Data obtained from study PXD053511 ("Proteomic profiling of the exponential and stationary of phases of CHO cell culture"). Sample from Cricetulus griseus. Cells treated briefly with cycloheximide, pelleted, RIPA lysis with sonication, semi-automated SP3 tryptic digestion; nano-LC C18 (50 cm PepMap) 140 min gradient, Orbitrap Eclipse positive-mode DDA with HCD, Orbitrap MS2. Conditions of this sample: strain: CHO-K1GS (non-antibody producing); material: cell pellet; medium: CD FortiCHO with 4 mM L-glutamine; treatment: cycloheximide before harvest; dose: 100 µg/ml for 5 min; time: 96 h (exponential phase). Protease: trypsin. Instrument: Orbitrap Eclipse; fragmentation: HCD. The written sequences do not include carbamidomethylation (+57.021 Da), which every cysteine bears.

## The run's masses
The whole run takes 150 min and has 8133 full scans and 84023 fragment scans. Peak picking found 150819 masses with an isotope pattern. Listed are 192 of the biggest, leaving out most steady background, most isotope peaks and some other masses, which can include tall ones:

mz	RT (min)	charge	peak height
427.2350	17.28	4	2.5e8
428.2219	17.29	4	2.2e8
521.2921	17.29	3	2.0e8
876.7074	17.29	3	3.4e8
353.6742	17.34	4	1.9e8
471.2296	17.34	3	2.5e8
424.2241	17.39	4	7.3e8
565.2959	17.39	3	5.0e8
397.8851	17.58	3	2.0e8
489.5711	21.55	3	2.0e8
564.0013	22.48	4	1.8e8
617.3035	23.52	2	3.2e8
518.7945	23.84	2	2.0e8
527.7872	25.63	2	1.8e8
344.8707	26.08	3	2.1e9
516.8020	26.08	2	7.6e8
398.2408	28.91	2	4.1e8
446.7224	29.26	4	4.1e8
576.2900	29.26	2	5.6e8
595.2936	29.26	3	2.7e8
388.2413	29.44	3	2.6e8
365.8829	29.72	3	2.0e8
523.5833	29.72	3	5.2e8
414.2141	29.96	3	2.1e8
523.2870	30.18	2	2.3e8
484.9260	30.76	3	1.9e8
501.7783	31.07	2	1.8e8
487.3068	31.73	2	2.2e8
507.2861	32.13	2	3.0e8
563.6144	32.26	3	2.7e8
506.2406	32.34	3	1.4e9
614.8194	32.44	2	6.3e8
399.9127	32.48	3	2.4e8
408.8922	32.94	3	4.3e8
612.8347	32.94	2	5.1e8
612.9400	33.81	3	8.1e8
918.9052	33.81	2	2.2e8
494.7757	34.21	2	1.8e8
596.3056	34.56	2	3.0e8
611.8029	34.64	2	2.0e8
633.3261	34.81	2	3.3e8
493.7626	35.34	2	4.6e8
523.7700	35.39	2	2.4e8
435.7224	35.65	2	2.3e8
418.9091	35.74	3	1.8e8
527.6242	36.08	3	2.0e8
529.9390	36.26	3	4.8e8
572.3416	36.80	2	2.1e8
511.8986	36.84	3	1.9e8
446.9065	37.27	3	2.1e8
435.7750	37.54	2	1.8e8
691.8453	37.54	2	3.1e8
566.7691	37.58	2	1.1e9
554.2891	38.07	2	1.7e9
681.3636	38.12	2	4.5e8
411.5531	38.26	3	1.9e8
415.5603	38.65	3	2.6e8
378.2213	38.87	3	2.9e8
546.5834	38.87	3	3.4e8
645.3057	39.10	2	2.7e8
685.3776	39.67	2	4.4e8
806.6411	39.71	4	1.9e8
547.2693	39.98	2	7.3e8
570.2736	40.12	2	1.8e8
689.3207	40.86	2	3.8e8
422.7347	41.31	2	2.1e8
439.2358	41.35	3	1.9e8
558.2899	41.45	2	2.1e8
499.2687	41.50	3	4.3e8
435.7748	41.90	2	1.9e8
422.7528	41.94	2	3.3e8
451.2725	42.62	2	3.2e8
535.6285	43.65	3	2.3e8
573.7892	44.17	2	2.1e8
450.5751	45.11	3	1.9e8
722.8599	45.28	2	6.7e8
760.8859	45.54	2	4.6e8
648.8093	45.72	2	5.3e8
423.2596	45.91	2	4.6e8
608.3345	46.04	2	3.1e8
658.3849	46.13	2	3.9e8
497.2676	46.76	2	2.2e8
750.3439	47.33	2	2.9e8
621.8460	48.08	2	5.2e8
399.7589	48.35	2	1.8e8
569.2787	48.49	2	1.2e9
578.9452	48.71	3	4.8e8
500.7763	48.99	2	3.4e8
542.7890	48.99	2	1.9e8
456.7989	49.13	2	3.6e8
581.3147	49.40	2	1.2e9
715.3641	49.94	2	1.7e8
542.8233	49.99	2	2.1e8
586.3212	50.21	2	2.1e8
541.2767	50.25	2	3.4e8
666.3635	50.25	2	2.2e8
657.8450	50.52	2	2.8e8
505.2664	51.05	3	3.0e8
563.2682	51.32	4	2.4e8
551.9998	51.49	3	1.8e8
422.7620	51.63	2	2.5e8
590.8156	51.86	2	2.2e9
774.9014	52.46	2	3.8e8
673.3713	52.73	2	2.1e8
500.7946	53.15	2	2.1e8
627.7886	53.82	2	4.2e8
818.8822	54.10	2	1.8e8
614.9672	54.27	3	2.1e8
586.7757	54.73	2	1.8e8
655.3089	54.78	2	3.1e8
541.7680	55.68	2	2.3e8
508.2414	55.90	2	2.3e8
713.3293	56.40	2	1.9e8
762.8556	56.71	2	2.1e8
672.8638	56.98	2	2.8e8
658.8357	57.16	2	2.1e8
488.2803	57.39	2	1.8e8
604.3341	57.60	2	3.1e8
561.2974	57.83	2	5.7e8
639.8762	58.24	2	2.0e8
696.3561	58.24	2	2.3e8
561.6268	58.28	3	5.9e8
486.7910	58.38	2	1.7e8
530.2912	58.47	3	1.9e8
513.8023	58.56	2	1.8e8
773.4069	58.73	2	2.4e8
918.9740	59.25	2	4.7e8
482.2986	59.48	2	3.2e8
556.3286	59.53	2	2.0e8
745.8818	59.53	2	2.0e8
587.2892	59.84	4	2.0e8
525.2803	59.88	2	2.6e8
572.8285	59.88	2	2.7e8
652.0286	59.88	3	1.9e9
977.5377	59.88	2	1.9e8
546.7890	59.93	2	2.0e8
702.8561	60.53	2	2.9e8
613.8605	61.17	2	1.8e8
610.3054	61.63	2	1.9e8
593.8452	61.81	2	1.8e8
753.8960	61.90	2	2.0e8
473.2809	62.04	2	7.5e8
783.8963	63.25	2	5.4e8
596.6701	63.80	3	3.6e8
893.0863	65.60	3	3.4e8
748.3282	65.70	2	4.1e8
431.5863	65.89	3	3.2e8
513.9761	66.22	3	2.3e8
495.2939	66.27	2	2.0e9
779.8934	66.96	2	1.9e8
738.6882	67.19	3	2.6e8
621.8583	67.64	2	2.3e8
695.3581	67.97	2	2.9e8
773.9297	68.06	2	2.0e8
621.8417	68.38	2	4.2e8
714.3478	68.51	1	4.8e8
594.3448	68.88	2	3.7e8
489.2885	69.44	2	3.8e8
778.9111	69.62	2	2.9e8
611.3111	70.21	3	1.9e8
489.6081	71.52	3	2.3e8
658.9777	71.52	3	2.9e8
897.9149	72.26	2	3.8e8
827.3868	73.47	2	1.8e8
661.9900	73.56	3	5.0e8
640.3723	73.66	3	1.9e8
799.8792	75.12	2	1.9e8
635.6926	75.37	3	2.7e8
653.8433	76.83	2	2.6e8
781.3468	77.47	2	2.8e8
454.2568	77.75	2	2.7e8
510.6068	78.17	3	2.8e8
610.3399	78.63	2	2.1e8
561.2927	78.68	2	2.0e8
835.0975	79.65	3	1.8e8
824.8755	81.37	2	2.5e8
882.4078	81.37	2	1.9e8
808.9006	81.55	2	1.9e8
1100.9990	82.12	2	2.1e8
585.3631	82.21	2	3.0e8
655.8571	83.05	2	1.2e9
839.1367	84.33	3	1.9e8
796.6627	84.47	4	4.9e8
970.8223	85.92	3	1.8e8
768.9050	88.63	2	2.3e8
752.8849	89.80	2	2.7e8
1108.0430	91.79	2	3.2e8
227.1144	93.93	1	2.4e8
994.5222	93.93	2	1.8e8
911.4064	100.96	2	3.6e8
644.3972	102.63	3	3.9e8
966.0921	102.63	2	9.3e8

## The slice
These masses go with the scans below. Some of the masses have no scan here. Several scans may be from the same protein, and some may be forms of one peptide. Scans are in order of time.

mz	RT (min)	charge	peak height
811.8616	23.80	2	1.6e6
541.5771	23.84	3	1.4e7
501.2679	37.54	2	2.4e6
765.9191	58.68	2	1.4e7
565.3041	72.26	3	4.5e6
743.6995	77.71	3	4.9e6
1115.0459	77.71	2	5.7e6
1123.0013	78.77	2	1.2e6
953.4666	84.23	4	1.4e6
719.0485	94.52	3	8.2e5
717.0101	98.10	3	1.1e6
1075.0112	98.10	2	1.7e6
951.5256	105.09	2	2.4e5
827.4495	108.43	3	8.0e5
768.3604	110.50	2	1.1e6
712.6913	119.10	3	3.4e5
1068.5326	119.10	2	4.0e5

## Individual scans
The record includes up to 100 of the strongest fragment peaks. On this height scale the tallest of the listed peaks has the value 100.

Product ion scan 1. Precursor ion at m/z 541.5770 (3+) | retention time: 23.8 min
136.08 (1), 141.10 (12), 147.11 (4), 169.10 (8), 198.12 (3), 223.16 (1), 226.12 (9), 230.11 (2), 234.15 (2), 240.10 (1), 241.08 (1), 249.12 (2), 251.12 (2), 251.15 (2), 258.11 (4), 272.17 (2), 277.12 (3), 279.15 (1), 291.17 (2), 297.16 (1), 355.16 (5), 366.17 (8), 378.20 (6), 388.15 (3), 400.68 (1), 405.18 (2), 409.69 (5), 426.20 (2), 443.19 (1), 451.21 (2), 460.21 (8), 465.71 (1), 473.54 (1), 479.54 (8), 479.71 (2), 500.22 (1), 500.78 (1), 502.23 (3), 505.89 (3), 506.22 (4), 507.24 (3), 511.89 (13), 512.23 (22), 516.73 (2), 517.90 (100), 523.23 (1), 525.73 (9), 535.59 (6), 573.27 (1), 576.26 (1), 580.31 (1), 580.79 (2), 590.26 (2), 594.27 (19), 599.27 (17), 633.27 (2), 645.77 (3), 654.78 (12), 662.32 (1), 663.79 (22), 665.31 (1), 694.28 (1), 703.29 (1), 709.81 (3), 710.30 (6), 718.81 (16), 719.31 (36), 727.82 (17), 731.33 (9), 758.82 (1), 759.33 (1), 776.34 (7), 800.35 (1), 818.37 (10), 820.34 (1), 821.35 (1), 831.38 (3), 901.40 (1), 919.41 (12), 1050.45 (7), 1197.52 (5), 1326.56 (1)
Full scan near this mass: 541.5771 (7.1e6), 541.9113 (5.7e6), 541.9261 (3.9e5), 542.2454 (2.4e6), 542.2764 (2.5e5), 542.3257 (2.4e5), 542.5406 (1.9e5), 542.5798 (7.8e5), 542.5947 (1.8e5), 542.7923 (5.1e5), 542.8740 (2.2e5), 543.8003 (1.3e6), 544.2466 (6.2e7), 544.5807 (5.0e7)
Labelled peaks: y14+++ = 517.90, y13-NH3++ = 719.31, y12++ = 663.79, y6 = 594.27, y13++ = 727.82, y11++ = 599.27, y13-H2O++ = 718.81, y9 = 919.41, a2 = 141.10, y12-H2O++ = 654.78, y8 = 818.37, internal PQ = 226.12, y7 = 731.33, y10++ = 525.73, y9++ = 460.21, b2 = 169.10, y7++ = 366.17, y14++ = 776.34, y10 = 1050.45, y4 = 378.20, y11 = 1197.52, internal PQE = 355.16, y8++ = 409.69, y1 = 147.11, b9-H2O++ = 506.22, internal QE = 258.11, y5 = 507.24, internal PQ-CO = 198.12, internal PQEF = 502.23, internal EF = 277.12, internal QEF = 405.18, y11-H2O++ = 590.26, b4 = 426.20, internal QE-CO = 230.11, internal EF-CO = 249.12, y9-H2O++ = 451.21, y2 = 234.15, y3 = 291.17, y10-H2O++ = 516.73, internal PQEFM = 633.27, b3 = 297.16, internal QE-H2O = 240.10, b5 = 573.27, y12 = 1326.56, y6-H2O = 576.26, y9-H2O = 901.40, y8-H2O++ = 400.68, y8-H2O = 800.35, b3-H2O = 279.15
Assignment: APQEFMTSHSESGSK (confidence 0.99)

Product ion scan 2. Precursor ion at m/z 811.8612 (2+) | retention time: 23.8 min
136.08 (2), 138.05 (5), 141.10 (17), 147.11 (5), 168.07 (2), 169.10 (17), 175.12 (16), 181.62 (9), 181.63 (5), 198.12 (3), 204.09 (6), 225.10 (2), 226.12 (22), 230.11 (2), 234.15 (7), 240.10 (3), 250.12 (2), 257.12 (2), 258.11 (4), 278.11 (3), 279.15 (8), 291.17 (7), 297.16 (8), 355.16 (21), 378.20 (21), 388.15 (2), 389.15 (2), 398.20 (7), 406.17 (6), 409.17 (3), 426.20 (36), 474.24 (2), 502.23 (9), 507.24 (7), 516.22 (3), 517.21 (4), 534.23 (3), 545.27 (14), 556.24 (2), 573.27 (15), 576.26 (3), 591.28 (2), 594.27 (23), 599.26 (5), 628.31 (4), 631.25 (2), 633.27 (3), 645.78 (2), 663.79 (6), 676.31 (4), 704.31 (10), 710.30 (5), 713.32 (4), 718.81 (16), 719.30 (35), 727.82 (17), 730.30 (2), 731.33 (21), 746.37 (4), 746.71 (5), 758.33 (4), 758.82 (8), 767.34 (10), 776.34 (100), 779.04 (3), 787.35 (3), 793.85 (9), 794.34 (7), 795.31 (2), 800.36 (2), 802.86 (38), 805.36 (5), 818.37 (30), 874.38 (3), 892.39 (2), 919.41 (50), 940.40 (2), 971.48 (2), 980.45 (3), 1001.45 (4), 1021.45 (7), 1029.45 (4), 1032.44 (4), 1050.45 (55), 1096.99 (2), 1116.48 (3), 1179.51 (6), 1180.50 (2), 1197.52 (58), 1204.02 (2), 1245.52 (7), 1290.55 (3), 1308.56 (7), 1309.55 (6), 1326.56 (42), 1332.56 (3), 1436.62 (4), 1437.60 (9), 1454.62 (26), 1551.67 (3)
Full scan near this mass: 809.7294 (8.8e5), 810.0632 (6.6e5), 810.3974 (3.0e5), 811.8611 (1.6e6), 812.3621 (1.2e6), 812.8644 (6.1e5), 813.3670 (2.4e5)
Same neutral mass as scan 1, in a different charge state and at about the same time. The peaks in common include scan 1's y9, y10, y11, y11++, y12, y12++, y13++ and y14++.
Labelled peaks: y14++ = 776.34, y11 = 1197.52, y10 = 1050.45, y9 = 919.41, y12 = 1326.56, precursor-H2O++ = 802.86, b4 = 426.20, y13-NH3++ = 719.30, y8 = 818.37, y13 = 1454.62, y6 = 594.27, internal PQ = 226.12, y4 = 378.20, y7 = 731.33, internal PQE = 355.16, a2 = 141.10, y13++ = 727.82, b2 = 169.10, y13-H2O++ = 718.81, b5 = 573.27, a5 = 545.27, y14-H2O++ = 767.34, b6 = 704.31, y13-NH3 = 1437.60, internal PQEF = 502.23, b3 = 297.16, b3-H2O = 279.15, b11 = 1245.52, y3 = 291.17, y12-H2O = 1308.56, a4 = 398.20, y2 = 234.15, y5 = 507.24, y12++ = 663.79, y11-H2O = 1179.51, y12-NH3 = 1309.55, b7 = 805.36, y1 = 147.11, y11++ = 599.26, internal QE = 258.11, y10-H2O = 1032.44, a6 = 676.31, b9 = 1029.45, y13-H2O = 1436.62, a9 = 1001.45, y7-H2O = 713.32, b12 = 1332.56, internal PQEFM = 633.27, b10 = 1116.48, b7-H2O = 787.35, internal PQ-CO = 198.12, b8-H2O = 874.38, internal QE-H2O = 240.10, y14 = 1551.67, y6-H2O = 576.26, b4-NH3 = 409.17, b8 = 892.39, internal QE-CO = 230.11, y11-NH3 = 1180.50, b14-NH3++ = 730.30, y8-H2O = 800.36, b5-NH3 = 556.24, internal SH = 225.10
Assignment: APQEFMTSHSESGSK (confidence 0.99)

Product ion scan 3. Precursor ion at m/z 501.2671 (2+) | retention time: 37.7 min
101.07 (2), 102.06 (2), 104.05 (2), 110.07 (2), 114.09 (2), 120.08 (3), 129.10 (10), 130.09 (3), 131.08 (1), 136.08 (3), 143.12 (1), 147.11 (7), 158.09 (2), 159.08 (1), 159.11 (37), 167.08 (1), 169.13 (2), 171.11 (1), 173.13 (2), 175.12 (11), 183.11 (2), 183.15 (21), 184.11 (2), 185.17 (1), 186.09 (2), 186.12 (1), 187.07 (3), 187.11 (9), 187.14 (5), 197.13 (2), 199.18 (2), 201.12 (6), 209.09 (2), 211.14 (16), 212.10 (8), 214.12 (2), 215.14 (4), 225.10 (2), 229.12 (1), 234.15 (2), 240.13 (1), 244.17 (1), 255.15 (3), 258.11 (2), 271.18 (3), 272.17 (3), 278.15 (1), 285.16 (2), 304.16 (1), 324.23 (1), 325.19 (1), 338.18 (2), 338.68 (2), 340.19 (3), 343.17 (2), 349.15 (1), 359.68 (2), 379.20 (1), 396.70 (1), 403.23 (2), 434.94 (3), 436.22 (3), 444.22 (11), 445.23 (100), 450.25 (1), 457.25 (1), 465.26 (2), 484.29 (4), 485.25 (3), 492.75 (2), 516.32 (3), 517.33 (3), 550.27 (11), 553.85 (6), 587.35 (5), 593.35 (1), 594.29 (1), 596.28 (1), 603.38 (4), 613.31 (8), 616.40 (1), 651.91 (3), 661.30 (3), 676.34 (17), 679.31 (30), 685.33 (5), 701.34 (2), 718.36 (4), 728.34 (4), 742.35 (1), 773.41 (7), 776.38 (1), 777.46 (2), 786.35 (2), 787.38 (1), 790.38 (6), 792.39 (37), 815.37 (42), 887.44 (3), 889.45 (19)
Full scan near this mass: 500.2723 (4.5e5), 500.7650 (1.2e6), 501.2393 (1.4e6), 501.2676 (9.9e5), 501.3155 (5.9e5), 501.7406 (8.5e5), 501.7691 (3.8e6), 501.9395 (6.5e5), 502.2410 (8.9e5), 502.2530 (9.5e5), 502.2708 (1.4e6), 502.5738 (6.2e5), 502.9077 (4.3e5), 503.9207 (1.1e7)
Labelled peaks: y1 = 175.12, y7 = 773.41, a2 = 201.12, y5 = 587.35, y4 = 516.32, y3 = 403.23, a1 = 102.06, precursor-NH3++ = 492.75, y1-NH3 = 158.09, b2 = 229.12, y2 = 304.16
Assignment: EVGEALVER (confidence 0.85)
Another precursor seems to contribute: LPLEGNTMK, 2+, precursor 501.77. Ions: y1 = 147.11, b2 = 211.14, y2 = 278.15, b3 = 324.23, y3 = 379.20, y5 = 550.27, y6 = 679.31, y7 = 792.39, y8 = 889.45

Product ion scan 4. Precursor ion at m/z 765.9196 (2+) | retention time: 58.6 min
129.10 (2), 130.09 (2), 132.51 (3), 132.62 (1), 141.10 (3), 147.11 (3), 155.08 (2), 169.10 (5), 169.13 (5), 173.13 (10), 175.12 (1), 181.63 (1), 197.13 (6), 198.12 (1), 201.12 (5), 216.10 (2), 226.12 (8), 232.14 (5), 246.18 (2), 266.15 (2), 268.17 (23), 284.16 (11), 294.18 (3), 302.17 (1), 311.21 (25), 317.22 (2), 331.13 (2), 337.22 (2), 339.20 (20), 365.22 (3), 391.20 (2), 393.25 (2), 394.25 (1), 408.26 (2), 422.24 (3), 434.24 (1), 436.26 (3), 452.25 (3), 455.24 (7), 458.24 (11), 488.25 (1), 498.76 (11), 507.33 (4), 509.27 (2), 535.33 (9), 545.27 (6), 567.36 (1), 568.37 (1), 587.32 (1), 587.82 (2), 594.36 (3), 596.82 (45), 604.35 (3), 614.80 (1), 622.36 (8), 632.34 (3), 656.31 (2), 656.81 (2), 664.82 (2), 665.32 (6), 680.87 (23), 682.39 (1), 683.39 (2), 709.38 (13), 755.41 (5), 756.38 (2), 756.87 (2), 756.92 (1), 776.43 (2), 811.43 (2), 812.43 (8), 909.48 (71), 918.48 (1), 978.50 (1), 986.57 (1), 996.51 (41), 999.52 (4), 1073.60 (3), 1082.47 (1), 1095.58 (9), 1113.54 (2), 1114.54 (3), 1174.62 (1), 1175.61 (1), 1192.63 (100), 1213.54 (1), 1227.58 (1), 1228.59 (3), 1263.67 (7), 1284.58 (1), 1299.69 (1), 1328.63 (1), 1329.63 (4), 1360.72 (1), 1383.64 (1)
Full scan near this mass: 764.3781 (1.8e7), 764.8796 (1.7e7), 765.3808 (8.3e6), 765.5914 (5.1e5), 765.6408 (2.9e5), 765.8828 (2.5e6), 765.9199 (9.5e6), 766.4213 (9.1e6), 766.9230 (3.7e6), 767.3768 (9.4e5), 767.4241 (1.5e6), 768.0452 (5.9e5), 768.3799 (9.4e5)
Labelled peaks: y12 = 1192.63, y9 = 909.48, y12++ = 596.82, y10 = 996.51, a4 = 311.21, y14++ = 680.87, b3 = 268.17, b4 = 339.20, y15++ = 709.38, internal PVS = 284.16, y4 = 458.24, y10++ = 498.76, b6 = 535.33, y11 = 1095.58, b7 = 622.36, internal GPA = 226.12, y8 = 812.43, y13 = 1263.67, y9++ = 455.24, internal PV = 197.13, y5 = 545.27, y7 = 755.41, internal PA = 169.10, y2 = 232.14, internal PV-CO = 169.13, a6 = 507.33, b7-H2O = 604.35, a7 = 594.36, internal PAPV = 365.22, internal PAPVS = 452.25, b5 = 436.26, b12 = 1073.60, internal PA-CO = 141.10, y13++ = 632.34, y12-H2O++ = 587.82, internal PAP = 266.15, a5 = 408.26, internal GP = 155.08, b9 = 776.43, y1 = 175.12, b11 = 986.57, precursor-H2O++ = 756.92, y12-H2O = 1174.62, y12-NH3 = 1175.61, y10-H2O = 978.50, b14 = 1299.69, y14 = 1360.72
Assignment: LGPAPVSPGPLSPEGR (confidence 0.99)
Another precursor seems to contribute: SLTNDWEDHLAVK, 2+, precursor 764.38. Ions: y1 = 147.11, b2 = 201.12, y2 = 246.18, b3 = 302.17, y3 = 317.22, y5 = 567.36, y6 = 682.39, y7 = 811.43

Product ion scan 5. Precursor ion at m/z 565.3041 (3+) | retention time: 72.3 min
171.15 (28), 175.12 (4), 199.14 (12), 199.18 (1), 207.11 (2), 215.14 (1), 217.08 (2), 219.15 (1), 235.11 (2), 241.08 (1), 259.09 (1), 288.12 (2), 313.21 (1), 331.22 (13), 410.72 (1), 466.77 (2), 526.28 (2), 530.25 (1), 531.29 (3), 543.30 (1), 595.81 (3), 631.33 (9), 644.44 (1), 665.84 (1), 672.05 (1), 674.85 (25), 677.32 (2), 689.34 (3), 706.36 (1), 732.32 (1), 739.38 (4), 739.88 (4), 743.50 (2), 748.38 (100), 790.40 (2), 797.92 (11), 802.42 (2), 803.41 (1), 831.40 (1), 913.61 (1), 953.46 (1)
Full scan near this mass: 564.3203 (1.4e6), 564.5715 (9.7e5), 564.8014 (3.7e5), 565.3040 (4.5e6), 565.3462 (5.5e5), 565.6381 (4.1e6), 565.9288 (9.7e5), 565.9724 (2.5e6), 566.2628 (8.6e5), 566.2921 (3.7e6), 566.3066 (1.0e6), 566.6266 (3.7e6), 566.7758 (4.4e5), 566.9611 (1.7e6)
Labelled peaks: y12++ = 748.38, a2 = 171.15, y11++ = 674.85, y2 = 331.22, b2 = 199.14, y13++ = 797.92, y10++ = 631.33, y1 = 175.12, y12-H2O++ isotope = 739.88, y12-H2O++ = 739.38, y9++ = 595.81, y8++ = 531.29, y5-NH3 = 689.34, y7++ = 466.77, y4-NH3 = 526.28, internal FS-CO = 207.11, y6-NH3 = 802.42, internal FS = 235.11, y5 = 706.36, y4 = 543.30, y2-H2O = 313.21, internal EE = 259.09, y11-H2O++ = 665.84, internal EE-H2O = 241.08
Assignment: VVFSAEELIYPDRR (confidence 0.99)
Another precursor seems to contribute: SEAVVAVLLTK, 2+, precursor 565.35. Ions: b2 = 217.08, b3 = 288.12, y6 = 644.44, y7 = 743.50, y9 = 913.61

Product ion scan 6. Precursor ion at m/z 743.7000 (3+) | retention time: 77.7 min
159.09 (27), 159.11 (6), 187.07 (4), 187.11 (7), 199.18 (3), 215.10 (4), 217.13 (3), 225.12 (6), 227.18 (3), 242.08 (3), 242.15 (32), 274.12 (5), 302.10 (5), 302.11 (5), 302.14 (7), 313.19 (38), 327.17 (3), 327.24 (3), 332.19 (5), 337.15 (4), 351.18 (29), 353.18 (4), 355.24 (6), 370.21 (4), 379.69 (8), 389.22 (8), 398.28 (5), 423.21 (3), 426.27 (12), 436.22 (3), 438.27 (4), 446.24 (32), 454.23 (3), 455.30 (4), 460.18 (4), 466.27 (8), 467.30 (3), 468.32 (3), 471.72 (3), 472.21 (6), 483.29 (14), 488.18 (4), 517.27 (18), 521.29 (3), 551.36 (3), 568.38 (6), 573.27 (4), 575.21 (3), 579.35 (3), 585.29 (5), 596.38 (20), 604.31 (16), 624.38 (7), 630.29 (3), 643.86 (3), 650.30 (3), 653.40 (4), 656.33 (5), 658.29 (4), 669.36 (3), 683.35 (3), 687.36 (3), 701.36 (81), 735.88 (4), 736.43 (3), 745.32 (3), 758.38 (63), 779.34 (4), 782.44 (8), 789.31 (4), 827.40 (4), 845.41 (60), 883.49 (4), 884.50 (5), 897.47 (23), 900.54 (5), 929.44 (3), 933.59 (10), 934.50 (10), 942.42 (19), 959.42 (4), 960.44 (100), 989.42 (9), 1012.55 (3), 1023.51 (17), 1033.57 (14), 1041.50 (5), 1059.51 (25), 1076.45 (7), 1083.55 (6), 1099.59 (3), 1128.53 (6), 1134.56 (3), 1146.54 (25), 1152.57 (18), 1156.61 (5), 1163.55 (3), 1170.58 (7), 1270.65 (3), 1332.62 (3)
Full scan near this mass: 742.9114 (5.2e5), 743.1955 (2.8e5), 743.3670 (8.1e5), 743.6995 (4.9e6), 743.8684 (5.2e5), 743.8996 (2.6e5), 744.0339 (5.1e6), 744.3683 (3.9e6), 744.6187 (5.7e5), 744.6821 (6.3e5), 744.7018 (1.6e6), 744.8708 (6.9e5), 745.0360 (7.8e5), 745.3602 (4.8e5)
Labelled peaks: y11 = 960.44, y8 = 701.36, y9 = 758.38, y10 = 845.41, b3 = 313.19, y5 = 446.24, b2 = 242.15, y8++ = 351.18, W immonium = 159.09, y12 = 1059.51, y13 = 1146.54, b9 = 897.47, b6 = 596.38, y11-H2O = 942.42, y6 = 517.27, b11-H2O = 1152.57, y7 = 604.31, b5 = 483.29, b4 = 426.27, y4 = 389.22, b5-NH3 = 466.27, y9++ = 379.69, b8 = 782.44, internal SVD = 302.14, b11 = 1170.58, internal SV = 187.11, y13-H2O = 1128.53, b10 = 1083.55, y11-NH3++ = 472.21, internal ALGL = 355.24, internal SV-CO = 159.11, a6 = 568.38, b2-NH3 = 225.12, internal WS = 274.12, a4 = 398.28, internal GED = 302.10, y12-H2O = 1041.50, y3 = 332.19, internal DW = 302.11, y10-H2O = 827.40, internal QALG = 370.21, internal VD = 215.10, internal GEDW = 488.18, a5 = 455.30, b7 = 653.40, internal GE = 187.07, y10++ = 423.21, y14 = 1332.62, y8-H2O = 683.35, y11-H2O++ = 471.72, b6-NH3 = 579.35
Assignment: IQALGLGEDWSVDSGPSAGGGQK (confidence 0.99)

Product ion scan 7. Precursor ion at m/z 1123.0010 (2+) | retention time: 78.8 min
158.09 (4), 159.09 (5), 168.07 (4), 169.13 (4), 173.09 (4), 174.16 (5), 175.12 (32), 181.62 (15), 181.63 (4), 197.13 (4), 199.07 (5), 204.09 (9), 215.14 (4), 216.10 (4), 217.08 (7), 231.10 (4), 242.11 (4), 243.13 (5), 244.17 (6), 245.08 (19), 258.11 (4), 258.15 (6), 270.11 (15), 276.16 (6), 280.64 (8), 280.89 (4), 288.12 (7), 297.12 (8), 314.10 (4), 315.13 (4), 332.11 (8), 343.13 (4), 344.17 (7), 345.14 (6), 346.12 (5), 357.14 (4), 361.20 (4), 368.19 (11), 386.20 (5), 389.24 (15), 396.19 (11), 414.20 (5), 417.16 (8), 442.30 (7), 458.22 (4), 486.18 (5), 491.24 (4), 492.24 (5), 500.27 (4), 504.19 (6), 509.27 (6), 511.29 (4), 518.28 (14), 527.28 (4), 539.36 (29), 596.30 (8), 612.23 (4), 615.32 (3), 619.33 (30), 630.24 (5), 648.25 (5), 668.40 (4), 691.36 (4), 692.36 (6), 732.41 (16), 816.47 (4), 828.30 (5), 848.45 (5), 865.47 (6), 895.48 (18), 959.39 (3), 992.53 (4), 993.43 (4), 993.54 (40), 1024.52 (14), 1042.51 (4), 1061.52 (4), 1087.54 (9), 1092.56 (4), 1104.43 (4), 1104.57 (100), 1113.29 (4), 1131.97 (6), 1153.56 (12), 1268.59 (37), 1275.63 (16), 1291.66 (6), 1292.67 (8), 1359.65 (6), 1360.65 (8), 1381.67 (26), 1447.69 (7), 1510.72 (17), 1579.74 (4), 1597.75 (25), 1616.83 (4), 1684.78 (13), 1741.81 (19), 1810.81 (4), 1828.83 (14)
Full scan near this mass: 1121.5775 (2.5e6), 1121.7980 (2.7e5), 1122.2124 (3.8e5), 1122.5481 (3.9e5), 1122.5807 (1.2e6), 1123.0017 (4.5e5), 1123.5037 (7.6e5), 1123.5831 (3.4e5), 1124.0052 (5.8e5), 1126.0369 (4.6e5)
Labelled peaks: y10 = 1268.59, y5 = 619.33, y11 = 1381.67, y13 = 1597.75, y15 = 1741.81, y7 = 895.48, y12 = 1510.72, y6 = 732.41, y3 = 389.24, b3-H2O = 270.11, y4 = 518.28, y8 = 1024.52, y16 = 1828.83, y14 = 1684.78, y9 = 1153.56, b4 = 417.16, internal DES = 332.11, b3 = 288.12, b5 = 504.19, y2 = 276.16, y2-H2O = 258.15, b7-H2O = 630.24, b7 = 648.25, internal TDE = 346.12, b5-H2O = 486.18, y13-H2O = 1579.74, internal DES-H2O = 314.10, y4-H2O = 500.27, b2 = 173.09, y16-H2O = 1810.81, b10-H2O = 959.39
Assignment: ATDESGSSELDEEYLTELEK (confidence 0.99)

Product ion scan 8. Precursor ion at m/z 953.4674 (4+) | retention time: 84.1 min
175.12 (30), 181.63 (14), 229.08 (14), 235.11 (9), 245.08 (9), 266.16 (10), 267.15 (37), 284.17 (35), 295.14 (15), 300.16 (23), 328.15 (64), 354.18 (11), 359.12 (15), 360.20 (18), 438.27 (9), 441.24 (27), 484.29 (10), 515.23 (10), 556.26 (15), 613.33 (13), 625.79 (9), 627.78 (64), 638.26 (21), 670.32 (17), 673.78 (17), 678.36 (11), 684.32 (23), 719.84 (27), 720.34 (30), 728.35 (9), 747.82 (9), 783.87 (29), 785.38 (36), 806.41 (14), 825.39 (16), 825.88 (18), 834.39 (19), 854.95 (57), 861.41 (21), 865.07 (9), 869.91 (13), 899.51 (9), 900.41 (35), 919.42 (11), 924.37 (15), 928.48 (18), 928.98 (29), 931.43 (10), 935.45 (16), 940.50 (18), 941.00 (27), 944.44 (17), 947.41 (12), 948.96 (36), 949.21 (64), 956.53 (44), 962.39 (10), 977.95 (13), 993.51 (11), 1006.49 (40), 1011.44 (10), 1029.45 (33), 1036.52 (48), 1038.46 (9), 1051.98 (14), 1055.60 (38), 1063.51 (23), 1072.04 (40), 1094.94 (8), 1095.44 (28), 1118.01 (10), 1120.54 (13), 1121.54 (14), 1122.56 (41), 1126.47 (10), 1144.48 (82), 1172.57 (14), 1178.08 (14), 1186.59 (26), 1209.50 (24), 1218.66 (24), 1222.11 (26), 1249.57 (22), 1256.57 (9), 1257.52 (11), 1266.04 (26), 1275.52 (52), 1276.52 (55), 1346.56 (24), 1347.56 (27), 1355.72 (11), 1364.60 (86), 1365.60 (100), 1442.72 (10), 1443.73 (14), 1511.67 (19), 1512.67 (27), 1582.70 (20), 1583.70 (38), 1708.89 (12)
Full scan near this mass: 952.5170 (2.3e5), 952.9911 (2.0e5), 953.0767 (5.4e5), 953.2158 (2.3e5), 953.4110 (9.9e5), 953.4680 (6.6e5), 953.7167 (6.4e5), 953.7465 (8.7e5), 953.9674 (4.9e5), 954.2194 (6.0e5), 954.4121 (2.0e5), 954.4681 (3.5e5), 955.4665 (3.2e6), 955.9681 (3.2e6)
Labelled peaks: b10++ = 627.78, precursor-NH3++++ isotope = 949.21, y17++ = 854.95, y20++ = 1036.52, y10 = 956.53, y22++ = 1122.56, y21++ = 1072.04, y11 = 1055.60, a2 = 267.15, precursor-NH3++++ = 948.96, b12++ isotope = 720.34, y1 = 175.12, b13++ = 783.87, y18++ isotope = 928.98, b12++ = 719.84, y23++ = 1186.59, y24++ = 1222.11, y12 = 1218.66, b11++ = 684.32, internal DIA = 300.16, b14++ = 834.39, b14-H2O++ isotope = 825.88, y3 = 360.20, y18++ = 928.48, b14-H2O++ = 825.39, b2 = 295.14, y23-NH3++ = 1178.08, y33+++ = 1172.57, b17++ = 977.95, b15++ = 869.91, y17 = 1708.89, a3 = 354.18, y13++ = 678.36, y13 = 1355.72, internal ETFH = 515.23, y9 = 899.51
Assignment: FFSDKETFHDIAQTASEFPGAQHYVGGNAALIGQR selected as M+1 (confidence 0.99)

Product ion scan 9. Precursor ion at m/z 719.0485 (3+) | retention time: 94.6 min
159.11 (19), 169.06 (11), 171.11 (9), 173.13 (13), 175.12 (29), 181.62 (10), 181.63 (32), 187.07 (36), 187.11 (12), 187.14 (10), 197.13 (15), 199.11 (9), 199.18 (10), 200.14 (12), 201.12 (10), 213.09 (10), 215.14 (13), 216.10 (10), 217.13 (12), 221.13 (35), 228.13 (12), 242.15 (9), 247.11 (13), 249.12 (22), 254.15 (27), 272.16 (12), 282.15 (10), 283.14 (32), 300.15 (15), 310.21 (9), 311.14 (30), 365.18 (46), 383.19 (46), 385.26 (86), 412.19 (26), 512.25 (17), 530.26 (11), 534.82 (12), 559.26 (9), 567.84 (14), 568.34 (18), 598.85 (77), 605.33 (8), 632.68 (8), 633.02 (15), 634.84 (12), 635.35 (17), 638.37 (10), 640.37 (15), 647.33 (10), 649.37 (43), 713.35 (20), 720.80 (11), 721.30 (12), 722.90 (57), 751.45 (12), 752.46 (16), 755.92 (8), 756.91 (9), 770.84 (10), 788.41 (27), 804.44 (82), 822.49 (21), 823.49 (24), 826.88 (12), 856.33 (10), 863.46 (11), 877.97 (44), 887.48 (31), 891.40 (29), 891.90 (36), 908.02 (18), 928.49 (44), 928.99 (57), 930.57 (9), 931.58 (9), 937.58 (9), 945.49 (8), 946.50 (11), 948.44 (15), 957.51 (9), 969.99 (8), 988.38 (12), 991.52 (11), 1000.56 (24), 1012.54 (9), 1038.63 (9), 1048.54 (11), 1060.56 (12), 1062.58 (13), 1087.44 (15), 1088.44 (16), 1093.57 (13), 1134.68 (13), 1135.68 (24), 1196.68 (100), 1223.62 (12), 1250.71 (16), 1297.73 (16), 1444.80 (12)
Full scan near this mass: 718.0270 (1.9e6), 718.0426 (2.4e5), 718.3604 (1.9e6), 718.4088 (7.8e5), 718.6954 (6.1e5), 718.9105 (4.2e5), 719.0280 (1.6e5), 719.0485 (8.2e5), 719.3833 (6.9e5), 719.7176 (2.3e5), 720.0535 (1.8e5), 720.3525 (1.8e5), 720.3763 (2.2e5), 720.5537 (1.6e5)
Labelled peaks: y10 = 1196.68, y3 = 385.26, y13++ = 804.44, y10++ = 598.85, y15++ isotope = 928.99, y12++ = 722.90, b4-H2O = 383.19, y14++ = 877.97, y15++ = 928.49, y11++ = 649.37, b2 = 187.07, internal TF-CO = 221.13, internal FY-CO = 283.14, y7 = 887.48, internal FY = 311.14, y1 = 175.12, y6 = 788.41, internal TFY = 412.19, y8 = 1000.56, internal TF = 249.12, y11 = 1297.73, internal PV = 197.13, y11-H2O++ = 640.37, b3 = 300.15, internal IT = 215.14, y12 = 1444.80, a3 = 272.16, b2-H2O = 169.06, b5-H2O = 530.26, internal DP = 213.09, internal IT-CO = 187.14, b3-H2O = 282.15, internal TFYF = 559.26, internal PVL = 310.21, internal GI = 171.11, internal TP = 199.11
Assignment: EGITFYFTPVLVCKDPIR (confidence 0.99)

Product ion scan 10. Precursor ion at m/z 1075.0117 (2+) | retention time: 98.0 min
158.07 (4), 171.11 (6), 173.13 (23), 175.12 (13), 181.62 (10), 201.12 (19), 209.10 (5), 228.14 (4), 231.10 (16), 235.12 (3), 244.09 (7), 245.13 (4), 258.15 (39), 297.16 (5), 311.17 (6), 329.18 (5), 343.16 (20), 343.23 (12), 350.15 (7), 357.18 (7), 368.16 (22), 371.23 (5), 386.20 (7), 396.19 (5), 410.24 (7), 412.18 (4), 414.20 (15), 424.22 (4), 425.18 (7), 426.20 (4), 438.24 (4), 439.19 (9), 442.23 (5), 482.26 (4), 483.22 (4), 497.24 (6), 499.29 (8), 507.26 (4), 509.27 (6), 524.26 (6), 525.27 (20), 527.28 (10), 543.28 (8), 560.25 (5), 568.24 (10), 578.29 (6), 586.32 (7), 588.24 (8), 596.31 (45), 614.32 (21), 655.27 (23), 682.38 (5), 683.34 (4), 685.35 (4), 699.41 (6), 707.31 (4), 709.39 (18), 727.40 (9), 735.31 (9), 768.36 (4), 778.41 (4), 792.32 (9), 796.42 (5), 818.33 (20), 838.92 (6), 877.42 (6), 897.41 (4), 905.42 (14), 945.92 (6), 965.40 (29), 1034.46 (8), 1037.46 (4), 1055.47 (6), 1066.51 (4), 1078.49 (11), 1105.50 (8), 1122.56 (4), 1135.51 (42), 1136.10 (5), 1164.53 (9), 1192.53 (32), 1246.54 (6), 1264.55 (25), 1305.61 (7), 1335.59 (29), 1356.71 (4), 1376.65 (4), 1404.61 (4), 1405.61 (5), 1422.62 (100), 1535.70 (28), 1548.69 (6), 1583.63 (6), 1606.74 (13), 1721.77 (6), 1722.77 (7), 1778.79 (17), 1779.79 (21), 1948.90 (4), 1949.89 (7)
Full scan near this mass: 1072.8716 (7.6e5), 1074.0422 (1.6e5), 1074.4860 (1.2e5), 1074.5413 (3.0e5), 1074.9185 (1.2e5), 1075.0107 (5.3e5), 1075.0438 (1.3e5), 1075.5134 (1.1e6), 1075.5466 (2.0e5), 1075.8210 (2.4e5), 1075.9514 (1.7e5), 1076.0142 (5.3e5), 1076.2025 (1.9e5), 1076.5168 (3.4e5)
Labelled peaks: y13 = 1422.62, b7-H2O = 596.31, y10 = 1135.51, b3 = 258.15, y8 = 965.40, y12 = 1335.59, y14 = 1535.70, y11 = 1264.55, y6 = 655.27, a2 = 173.13, y3 = 368.16, b7 = 614.32, y17 isotope = 1779.79, y7 = 818.33, b6-H2O = 525.27, internal GLGD = 343.16, b2 = 201.12, b8-H2O = 709.39, y17 = 1778.79, y2 = 231.10, y15 = 1606.74, a4 = 343.23, y9 = 1078.49, y5 = 568.24, b8 = 727.40, y4 = 439.19, b6 = 543.28, a7 = 586.32, y19 isotope = 1949.89, internal GDA = 244.09, internal SEAH = 425.18, y16 isotope = 1722.77, b5-H2O = 410.24, internal LGDA = 357.18, y3-H2O = 350.15, a8 = 699.41, y16 = 1721.77, y11-H2O = 1246.54, internal GL = 171.11, b9-H2O = 796.42, internal AH = 209.10, b4 = 371.23, y13-H2O isotope = 1405.61, y13-H2O = 1404.61, internal GLG = 228.14, y14++ = 768.36, precursor-NH3++ = 1066.51, y19 = 1948.90, internal LFY = 424.22, internal HP = 235.12
Assignment: TVGLGDAISAEGLFYSEAHPD (confidence 0.99)

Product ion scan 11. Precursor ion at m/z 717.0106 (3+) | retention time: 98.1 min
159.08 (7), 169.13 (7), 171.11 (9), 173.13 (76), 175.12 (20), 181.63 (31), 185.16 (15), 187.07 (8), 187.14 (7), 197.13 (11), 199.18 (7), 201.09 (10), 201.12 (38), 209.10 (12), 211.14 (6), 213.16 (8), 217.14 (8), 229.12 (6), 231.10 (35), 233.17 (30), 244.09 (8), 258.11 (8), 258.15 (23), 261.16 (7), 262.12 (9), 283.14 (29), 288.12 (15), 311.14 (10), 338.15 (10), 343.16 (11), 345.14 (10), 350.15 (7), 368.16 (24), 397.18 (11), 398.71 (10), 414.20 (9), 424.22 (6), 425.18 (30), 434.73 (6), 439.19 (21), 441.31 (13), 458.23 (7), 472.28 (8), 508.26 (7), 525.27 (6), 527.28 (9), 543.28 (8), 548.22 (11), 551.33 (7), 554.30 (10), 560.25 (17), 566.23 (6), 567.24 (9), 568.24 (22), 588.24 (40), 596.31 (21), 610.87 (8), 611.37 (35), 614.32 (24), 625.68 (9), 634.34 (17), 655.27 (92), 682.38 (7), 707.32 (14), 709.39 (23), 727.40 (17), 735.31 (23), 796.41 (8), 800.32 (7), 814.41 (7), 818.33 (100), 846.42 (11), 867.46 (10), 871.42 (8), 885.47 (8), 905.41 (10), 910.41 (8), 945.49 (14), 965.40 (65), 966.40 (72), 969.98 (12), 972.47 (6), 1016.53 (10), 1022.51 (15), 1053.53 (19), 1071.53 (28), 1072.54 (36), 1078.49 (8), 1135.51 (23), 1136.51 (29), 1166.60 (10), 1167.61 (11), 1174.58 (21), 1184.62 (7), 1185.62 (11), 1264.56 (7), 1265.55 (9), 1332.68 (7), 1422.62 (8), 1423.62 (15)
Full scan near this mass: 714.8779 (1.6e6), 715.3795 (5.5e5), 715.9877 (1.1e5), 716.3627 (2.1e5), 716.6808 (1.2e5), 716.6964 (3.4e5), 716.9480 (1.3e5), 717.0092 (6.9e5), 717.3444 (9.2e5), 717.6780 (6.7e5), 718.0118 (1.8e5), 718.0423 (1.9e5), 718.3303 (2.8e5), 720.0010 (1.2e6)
The same neutral mass as scan 10, at another charge and at about the same time. Shared peaks include scan 10's y5, y6, y7, y8, y9, y10, y11 and y13.
Labelled peaks: y7 = 818.33, y6 = 655.27, a2 = 173.13, y8 isotope = 966.40, y8 = 965.40, b2 = 201.12, b12 isotope = 1072.54, y2 = 231.10, internal SEAH = 425.18, internal LF-CO = 233.17, internal FY-CO = 283.14, y10 isotope = 1136.51, b12 = 1071.53, b7 = 614.32, y3 = 368.16, y10 = 1135.51, b3 = 258.15, b8-H2O = 709.39, y5 = 568.24, b7-H2O = 596.31, y4 = 439.19, b12-H2O = 1053.53, b8 = 727.40, internal SAE = 288.12, internal AH = 209.10, internal GLGD = 343.16, b13-H2O isotope = 1167.61, b13 isotope = 1185.62, internal AE = 201.09, internal SAEG = 345.14, internal FY = 311.14, internal EAH = 338.15, b10-H2O = 867.46, b13-H2O = 1166.60, y11 isotope = 1265.55, internal GL = 171.11, internal AEG = 258.11, b10 = 885.47, b6 = 543.28, y13 = 1422.62, internal GDA = 244.09, internal DA = 187.07, y9 = 1078.49, b13 = 1184.62, internal LF = 261.16, y7-H2O = 800.32, internal SA = 159.08, y3-H2O = 350.15, y11 = 1264.56, b6-H2O = 525.27, internal LFY = 424.22
Assignment: TVGLGDAISAEGLFYSEAHPD (confidence 0.99)

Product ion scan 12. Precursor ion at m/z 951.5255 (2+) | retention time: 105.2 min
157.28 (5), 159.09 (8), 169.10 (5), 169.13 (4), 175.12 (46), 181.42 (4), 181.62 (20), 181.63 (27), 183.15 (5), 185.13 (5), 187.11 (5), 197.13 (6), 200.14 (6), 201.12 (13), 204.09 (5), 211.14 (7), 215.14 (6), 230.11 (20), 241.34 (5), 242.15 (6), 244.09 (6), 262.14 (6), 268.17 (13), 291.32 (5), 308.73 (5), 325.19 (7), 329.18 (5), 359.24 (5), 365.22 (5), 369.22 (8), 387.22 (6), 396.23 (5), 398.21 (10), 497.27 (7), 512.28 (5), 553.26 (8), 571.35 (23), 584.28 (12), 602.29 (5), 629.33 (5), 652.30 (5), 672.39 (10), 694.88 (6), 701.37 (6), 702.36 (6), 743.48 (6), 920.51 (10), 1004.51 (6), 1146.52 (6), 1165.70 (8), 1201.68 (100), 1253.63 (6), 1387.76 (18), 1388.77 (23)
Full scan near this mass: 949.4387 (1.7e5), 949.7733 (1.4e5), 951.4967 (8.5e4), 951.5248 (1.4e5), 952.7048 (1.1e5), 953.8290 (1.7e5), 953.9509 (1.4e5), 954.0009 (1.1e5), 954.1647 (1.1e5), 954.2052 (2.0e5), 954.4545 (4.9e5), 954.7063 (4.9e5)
Labelled peaks: y11 = 1201.68, y5 = 571.35, y12 isotope = 1388.77, y12 = 1387.76, b3-H2O = 268.17, y6 = 672.39, y8 = 920.51, W immonium = 159.09, b4-H2O = 369.22, b5-H2O = 497.27, b4 = 387.22, b6 = 701.37, y2 = 262.14, b2 = 187.11, internal VTQ = 329.18, b2-H2O = 169.10
Assignment: VSVTQWPALTFTPLVDK (confidence 0.99)

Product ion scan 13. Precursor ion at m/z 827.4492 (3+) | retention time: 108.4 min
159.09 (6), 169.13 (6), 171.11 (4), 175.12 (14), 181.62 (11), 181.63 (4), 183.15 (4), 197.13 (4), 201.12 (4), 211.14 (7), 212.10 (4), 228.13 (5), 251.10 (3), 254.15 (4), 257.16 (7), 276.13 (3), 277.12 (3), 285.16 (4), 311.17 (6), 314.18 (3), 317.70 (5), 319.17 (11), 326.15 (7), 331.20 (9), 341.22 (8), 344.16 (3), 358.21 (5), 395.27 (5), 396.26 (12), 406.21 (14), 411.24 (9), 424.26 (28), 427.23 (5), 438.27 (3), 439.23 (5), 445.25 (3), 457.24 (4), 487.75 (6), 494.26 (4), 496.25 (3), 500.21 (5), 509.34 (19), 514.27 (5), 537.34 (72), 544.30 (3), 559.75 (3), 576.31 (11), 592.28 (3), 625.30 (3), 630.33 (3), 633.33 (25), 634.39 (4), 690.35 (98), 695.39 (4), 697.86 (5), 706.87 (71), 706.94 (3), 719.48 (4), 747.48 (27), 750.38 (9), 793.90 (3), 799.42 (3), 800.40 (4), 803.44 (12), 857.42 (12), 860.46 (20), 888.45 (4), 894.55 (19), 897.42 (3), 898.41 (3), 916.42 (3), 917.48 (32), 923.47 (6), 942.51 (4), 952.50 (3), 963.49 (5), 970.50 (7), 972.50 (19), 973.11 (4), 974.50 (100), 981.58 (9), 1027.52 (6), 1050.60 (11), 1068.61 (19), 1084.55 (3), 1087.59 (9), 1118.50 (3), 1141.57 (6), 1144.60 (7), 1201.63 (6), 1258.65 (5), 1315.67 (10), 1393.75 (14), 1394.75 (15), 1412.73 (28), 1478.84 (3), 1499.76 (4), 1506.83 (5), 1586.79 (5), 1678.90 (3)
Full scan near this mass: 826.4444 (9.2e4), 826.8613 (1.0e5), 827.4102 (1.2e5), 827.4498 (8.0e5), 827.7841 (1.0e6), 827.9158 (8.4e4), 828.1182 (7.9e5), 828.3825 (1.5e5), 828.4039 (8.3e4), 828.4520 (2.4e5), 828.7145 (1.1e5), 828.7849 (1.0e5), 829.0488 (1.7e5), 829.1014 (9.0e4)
Labelled peaks: y12 = 974.50, y8 = 690.35, b6 = 537.34, y18++ = 706.87, y11 = 917.48, y18 = 1412.73, b5 = 424.26, b8 = 747.48, y7 = 633.33, y10 = 860.46, b11 = 1068.61, b9 = 894.55, a6 = 509.34, y23++ = 972.50, b16 isotope = 1394.75, b16 = 1393.75, y1 = 175.12, y4 = 406.21, y9 = 803.44, a5 = 396.26, b11-H2O = 1050.60, y6 = 576.31, y3 = 319.17, y17 = 1315.67, y13 = 1087.59, y19++ = 750.38, b10 = 981.58, internal GGLL = 341.22, y14 = 1144.60, internal PGGGG = 326.15, internal LP = 211.14, b4 = 311.17, a2 = 169.13, y15 = 1201.63, y12++ = 487.75, internal PLF = 358.21, y16 = 1258.65, y20 = 1586.79, y23-H2O++ = 963.49, b17 = 1506.83, internal GGL = 228.13, internal PGGGGL = 439.23, y18-H2O++ = 697.86, b7 = 634.39, internal GL = 171.11, internal GGGL = 285.16, a8 = 719.48, internal PGG = 212.10, internal LS = 201.12, b2 = 197.13, y19 = 1499.76, internal LP-CO = 183.15, b3 = 254.15, internal PLFS = 445.25, y20++ = 793.90, y13++ = 544.30, a17 = 1478.84
Assignment: PVGGLLPLFSSPGGGGLGGGLGGGLSGSR (confidence 0.99)

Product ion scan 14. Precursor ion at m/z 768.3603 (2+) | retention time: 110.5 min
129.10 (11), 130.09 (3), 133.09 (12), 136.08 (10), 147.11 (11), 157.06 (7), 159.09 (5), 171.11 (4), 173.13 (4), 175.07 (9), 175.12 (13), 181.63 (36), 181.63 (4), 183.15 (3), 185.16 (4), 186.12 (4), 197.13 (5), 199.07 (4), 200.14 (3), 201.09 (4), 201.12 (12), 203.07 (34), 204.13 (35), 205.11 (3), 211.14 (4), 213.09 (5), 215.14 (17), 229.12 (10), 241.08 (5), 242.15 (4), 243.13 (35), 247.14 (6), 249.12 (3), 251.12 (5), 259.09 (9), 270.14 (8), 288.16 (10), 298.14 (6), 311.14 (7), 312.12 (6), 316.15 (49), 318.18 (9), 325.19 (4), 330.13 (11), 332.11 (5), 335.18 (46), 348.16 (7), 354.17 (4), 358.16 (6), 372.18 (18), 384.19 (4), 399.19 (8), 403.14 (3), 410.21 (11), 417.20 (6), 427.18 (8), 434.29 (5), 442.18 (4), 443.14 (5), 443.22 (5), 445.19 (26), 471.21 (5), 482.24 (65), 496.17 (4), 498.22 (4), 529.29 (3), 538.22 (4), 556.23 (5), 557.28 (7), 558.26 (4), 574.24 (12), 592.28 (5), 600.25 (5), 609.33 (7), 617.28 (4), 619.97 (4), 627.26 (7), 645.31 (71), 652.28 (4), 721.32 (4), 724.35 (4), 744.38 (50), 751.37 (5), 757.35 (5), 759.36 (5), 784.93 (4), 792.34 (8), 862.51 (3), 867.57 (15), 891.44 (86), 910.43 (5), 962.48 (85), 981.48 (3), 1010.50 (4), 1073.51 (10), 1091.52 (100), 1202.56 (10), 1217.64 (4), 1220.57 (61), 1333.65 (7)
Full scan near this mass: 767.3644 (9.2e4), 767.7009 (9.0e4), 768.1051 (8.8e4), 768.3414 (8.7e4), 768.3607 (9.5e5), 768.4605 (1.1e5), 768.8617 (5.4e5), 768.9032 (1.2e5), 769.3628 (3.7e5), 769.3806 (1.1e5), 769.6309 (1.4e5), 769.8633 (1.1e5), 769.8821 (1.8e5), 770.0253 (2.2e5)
Labelled peaks: y9 = 1091.52, y7 = 891.44, y8 = 962.48, y5 = 645.31, y4 = 482.24, y10 = 1220.57, y6 = 744.38, b3 = 316.15, y3 = 335.18, internal LE = 243.13, y2 = 204.13, b2 = 203.07, b4 = 445.19, internal LEE = 372.18, internal LE-CO = 215.14, b5 = 574.24, internal DL-CO = 201.12, internal FVY = 410.21, y1-H2O = 129.10, internal EEA = 330.13, y1 = 147.11, a3 = 288.16, Y immonium = 136.08, internal DL = 229.12, y9-H2O = 1073.51, y10-H2O = 1202.56, a2 = 175.07, internal EE = 259.09, internal AFV = 318.18, b7 = 792.34, b4-H2O = 427.18, internal EAF = 348.16, internal FVYF = 557.28, internal YF = 311.14, y11 = 1333.65, b6-H2O = 627.26, a4 = 417.20, b3-H2O = 298.14, internal EEA-H2O = 312.12, internal DLE = 358.16, internal FV = 247.14, b5-H2O = 556.23, precursor-H2O++ = 759.36, internal LEEA = 443.22, internal EE-H2O = 241.08, internal EA = 201.09, y2-H2O = 186.12, internal YFM = 442.18, internal LEE-H2O = 354.17, y1-NH3 = 130.09
Assignment: SDLEEAFVYFMGK (confidence 0.99)

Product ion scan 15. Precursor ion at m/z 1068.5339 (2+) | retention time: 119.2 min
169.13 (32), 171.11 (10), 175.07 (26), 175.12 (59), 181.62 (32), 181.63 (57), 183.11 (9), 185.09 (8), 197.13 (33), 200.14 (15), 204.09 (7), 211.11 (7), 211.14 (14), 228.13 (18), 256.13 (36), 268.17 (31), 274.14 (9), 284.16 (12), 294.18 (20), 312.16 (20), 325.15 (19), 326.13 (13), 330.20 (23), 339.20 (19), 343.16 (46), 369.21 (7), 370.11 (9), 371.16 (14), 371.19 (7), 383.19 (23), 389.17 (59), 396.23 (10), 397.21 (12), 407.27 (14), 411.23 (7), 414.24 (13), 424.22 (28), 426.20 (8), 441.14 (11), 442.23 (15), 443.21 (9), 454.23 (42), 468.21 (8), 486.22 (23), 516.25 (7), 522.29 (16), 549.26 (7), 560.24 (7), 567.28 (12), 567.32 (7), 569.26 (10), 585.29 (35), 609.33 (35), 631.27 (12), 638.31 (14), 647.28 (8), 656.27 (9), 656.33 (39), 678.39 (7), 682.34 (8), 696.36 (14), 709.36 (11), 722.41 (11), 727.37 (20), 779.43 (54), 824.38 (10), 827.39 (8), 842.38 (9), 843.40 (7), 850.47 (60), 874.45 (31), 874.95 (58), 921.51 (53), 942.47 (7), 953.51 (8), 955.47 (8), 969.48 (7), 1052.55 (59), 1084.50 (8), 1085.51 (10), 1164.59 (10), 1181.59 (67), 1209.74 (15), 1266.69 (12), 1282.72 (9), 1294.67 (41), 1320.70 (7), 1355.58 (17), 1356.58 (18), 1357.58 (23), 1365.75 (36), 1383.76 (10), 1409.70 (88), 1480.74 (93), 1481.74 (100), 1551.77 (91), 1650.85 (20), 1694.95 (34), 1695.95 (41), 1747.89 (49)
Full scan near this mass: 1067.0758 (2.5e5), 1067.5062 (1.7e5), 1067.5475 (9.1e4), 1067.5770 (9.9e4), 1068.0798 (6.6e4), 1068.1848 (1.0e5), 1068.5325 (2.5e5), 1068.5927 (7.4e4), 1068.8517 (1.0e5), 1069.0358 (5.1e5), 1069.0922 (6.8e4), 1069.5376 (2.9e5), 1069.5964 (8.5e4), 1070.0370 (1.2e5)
Labelled peaks: y14 isotope = 1481.74, y14 = 1480.74, y15 = 1551.77, y13 = 1409.70, y11 = 1181.59, y8 = 850.47, b4 = 389.17, y10 = 1052.55, y17++ isotope = 874.95, y7 = 779.43, y9 = 921.51, y17 = 1747.89, internal PVAAD = 454.23, y12 = 1294.67, b7 = 656.33, b3-H2O = 256.13, y5 = 609.33, b6 = 585.29, internal PV = 197.13, internal PV-CO = 169.13, internal PVA = 268.17, y17++ = 874.45, b2 = 175.07, internal DPVA = 383.19, b5 = 486.22, y2 = 294.18, y16 = 1650.85, b8 = 727.37, internal VDP = 312.16, internal PVAA = 339.20, y4 = 522.29, b4-H2O = 371.16, y3 = 407.27, b7-H2O = 638.31, b6-H2O = 567.28, y6 = 722.41, b8-H2O = 709.36, internal VA = 171.11, b9-H2O = 824.38, b9 = 842.38, b3 = 274.14, b5-H2O = 468.21, b10 = 955.47, internal AADL = 371.19, internal VDPV = 411.23
Assignment: SSVDPVAADLEMAAGLSDIFK (confidence 0.99)

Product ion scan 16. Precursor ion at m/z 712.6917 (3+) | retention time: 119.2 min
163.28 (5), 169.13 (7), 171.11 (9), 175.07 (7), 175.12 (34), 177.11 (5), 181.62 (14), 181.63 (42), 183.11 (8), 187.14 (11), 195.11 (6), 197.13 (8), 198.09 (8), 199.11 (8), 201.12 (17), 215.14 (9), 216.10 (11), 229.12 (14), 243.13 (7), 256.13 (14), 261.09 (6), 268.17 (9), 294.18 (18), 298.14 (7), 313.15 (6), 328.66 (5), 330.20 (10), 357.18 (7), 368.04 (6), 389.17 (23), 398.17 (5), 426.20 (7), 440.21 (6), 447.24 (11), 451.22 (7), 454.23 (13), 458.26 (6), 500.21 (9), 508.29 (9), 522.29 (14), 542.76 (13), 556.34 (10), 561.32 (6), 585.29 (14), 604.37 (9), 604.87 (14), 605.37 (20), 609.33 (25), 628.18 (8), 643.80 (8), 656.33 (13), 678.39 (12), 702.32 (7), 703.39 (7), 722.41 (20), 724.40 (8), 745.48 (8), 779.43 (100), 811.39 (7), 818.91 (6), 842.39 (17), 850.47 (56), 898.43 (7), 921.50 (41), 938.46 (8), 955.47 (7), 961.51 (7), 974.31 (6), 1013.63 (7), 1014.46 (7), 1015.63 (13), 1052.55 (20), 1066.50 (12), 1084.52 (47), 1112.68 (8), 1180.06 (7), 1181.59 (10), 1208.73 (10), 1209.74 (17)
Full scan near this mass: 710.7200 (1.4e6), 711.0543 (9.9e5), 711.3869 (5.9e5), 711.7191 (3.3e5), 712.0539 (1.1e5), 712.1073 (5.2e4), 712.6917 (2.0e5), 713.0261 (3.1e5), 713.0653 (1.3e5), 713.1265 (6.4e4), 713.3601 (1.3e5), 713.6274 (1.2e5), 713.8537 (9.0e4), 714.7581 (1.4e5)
The same neutral mass as scan 15, at another charge and at about the same time. Shared peaks include that scan's y4, y5, y6, y7, y8, y9, y10 and y11.
Labelled peaks: y7 = 779.43, y8 = 850.47, b11 = 1084.52, y9 = 921.50, y5 = 609.33, b4 = 389.17, y10 = 1052.55, y6 = 722.41, y2 = 294.18, internal LS = 201.12, b9 = 842.39, b6 = 585.29, internal DL = 229.12, y4 = 522.29, b3-H2O = 256.13, internal PVAAD = 454.23, b7 = 656.33, b11-H2O = 1066.50, y11 = 1181.59, internal VA = 171.11, internal PVA = 268.17, internal LE-CO = 215.14, internal LS-H2O = 183.11, internal PV = 197.13, b2 = 175.07, internal PV-CO = 169.13, internal LE = 243.13, b10 = 955.47, internal VAAD = 357.18, internal EM = 261.09
Assignment: SSVDPVAADLEMAAGLSDIFK (confidence 0.99)

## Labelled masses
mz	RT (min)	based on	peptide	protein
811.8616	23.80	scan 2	APQEFMTSHSESGSK	Adpgk
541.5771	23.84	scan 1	APQEFMTSHSESGSK	Adpgk
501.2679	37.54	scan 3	EVGEALVER	Ccdc127
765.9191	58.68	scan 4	LGPAPVSPGPLSPEGR	Adpgk
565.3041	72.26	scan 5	VVFSAEELIYPDRR	Plod1
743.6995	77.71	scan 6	IQALGLGEDWSVDSGPSAGGGQK	Plod1
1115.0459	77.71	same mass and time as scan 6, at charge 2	IQALGLGEDWSVDSGPSAGGGQK	Plod1
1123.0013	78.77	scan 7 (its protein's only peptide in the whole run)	ATDESGSSELDEEYLTELEK	Tetratricopeptide repeat protein 1 (G3HDX2) (rests on one peptide)
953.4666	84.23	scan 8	FFSDKETFHDIAQTASEFPGAQHYVGGNAALIGQR selected as M+1	Adpgk
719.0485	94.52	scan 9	EGITFYFTPVLVCKDPIR	Adpgk
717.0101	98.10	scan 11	TVGLGDAISAEGLFYSEAHPD	Adpgk
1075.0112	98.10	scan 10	TVGLGDAISAEGLFYSEAHPD	Adpgk
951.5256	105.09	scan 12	VSVTQWPALTFTPLVDK	Kdm3b
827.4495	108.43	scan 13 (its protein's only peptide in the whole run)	PVGGLLPLFSSPGGGGLGGGLGGGLSGSR	Man1a1 (rests on one peptide)
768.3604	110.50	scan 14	SDLEEAFVYFMGK	Adpgk
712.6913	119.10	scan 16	SSVDPVAADLEMAAGLSDIFK	Ccdc127
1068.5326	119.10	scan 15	SSVDPVAADLEMAAGLSDIFK	Ccdc127

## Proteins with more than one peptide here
- Scans 1, 2, 4, 8, 9, 10, 11 and 14: 6 peptides of ADP-dependent glucokinase (Adpgk, G3HEJ5). These scans cover residues 41-56, 113-125, 132-166, 429-443 and 458-496 of its 496 residues.
- Scans 3, 15 and 16: 2 peptides of Coiled-coil domain containing 127 (Ccdc127, G3IFX2). These scans cover residues 161-169 and 194-214 of its 260 residues.
- Scans 5 and 6: 2 peptides of Procollagen-lysine,2-oxoglutarate 5-dioxygenase 1 (Plod1, A0A9J7GPM7). These scans cover residues 55-77 and 124-137 of its 734 residues.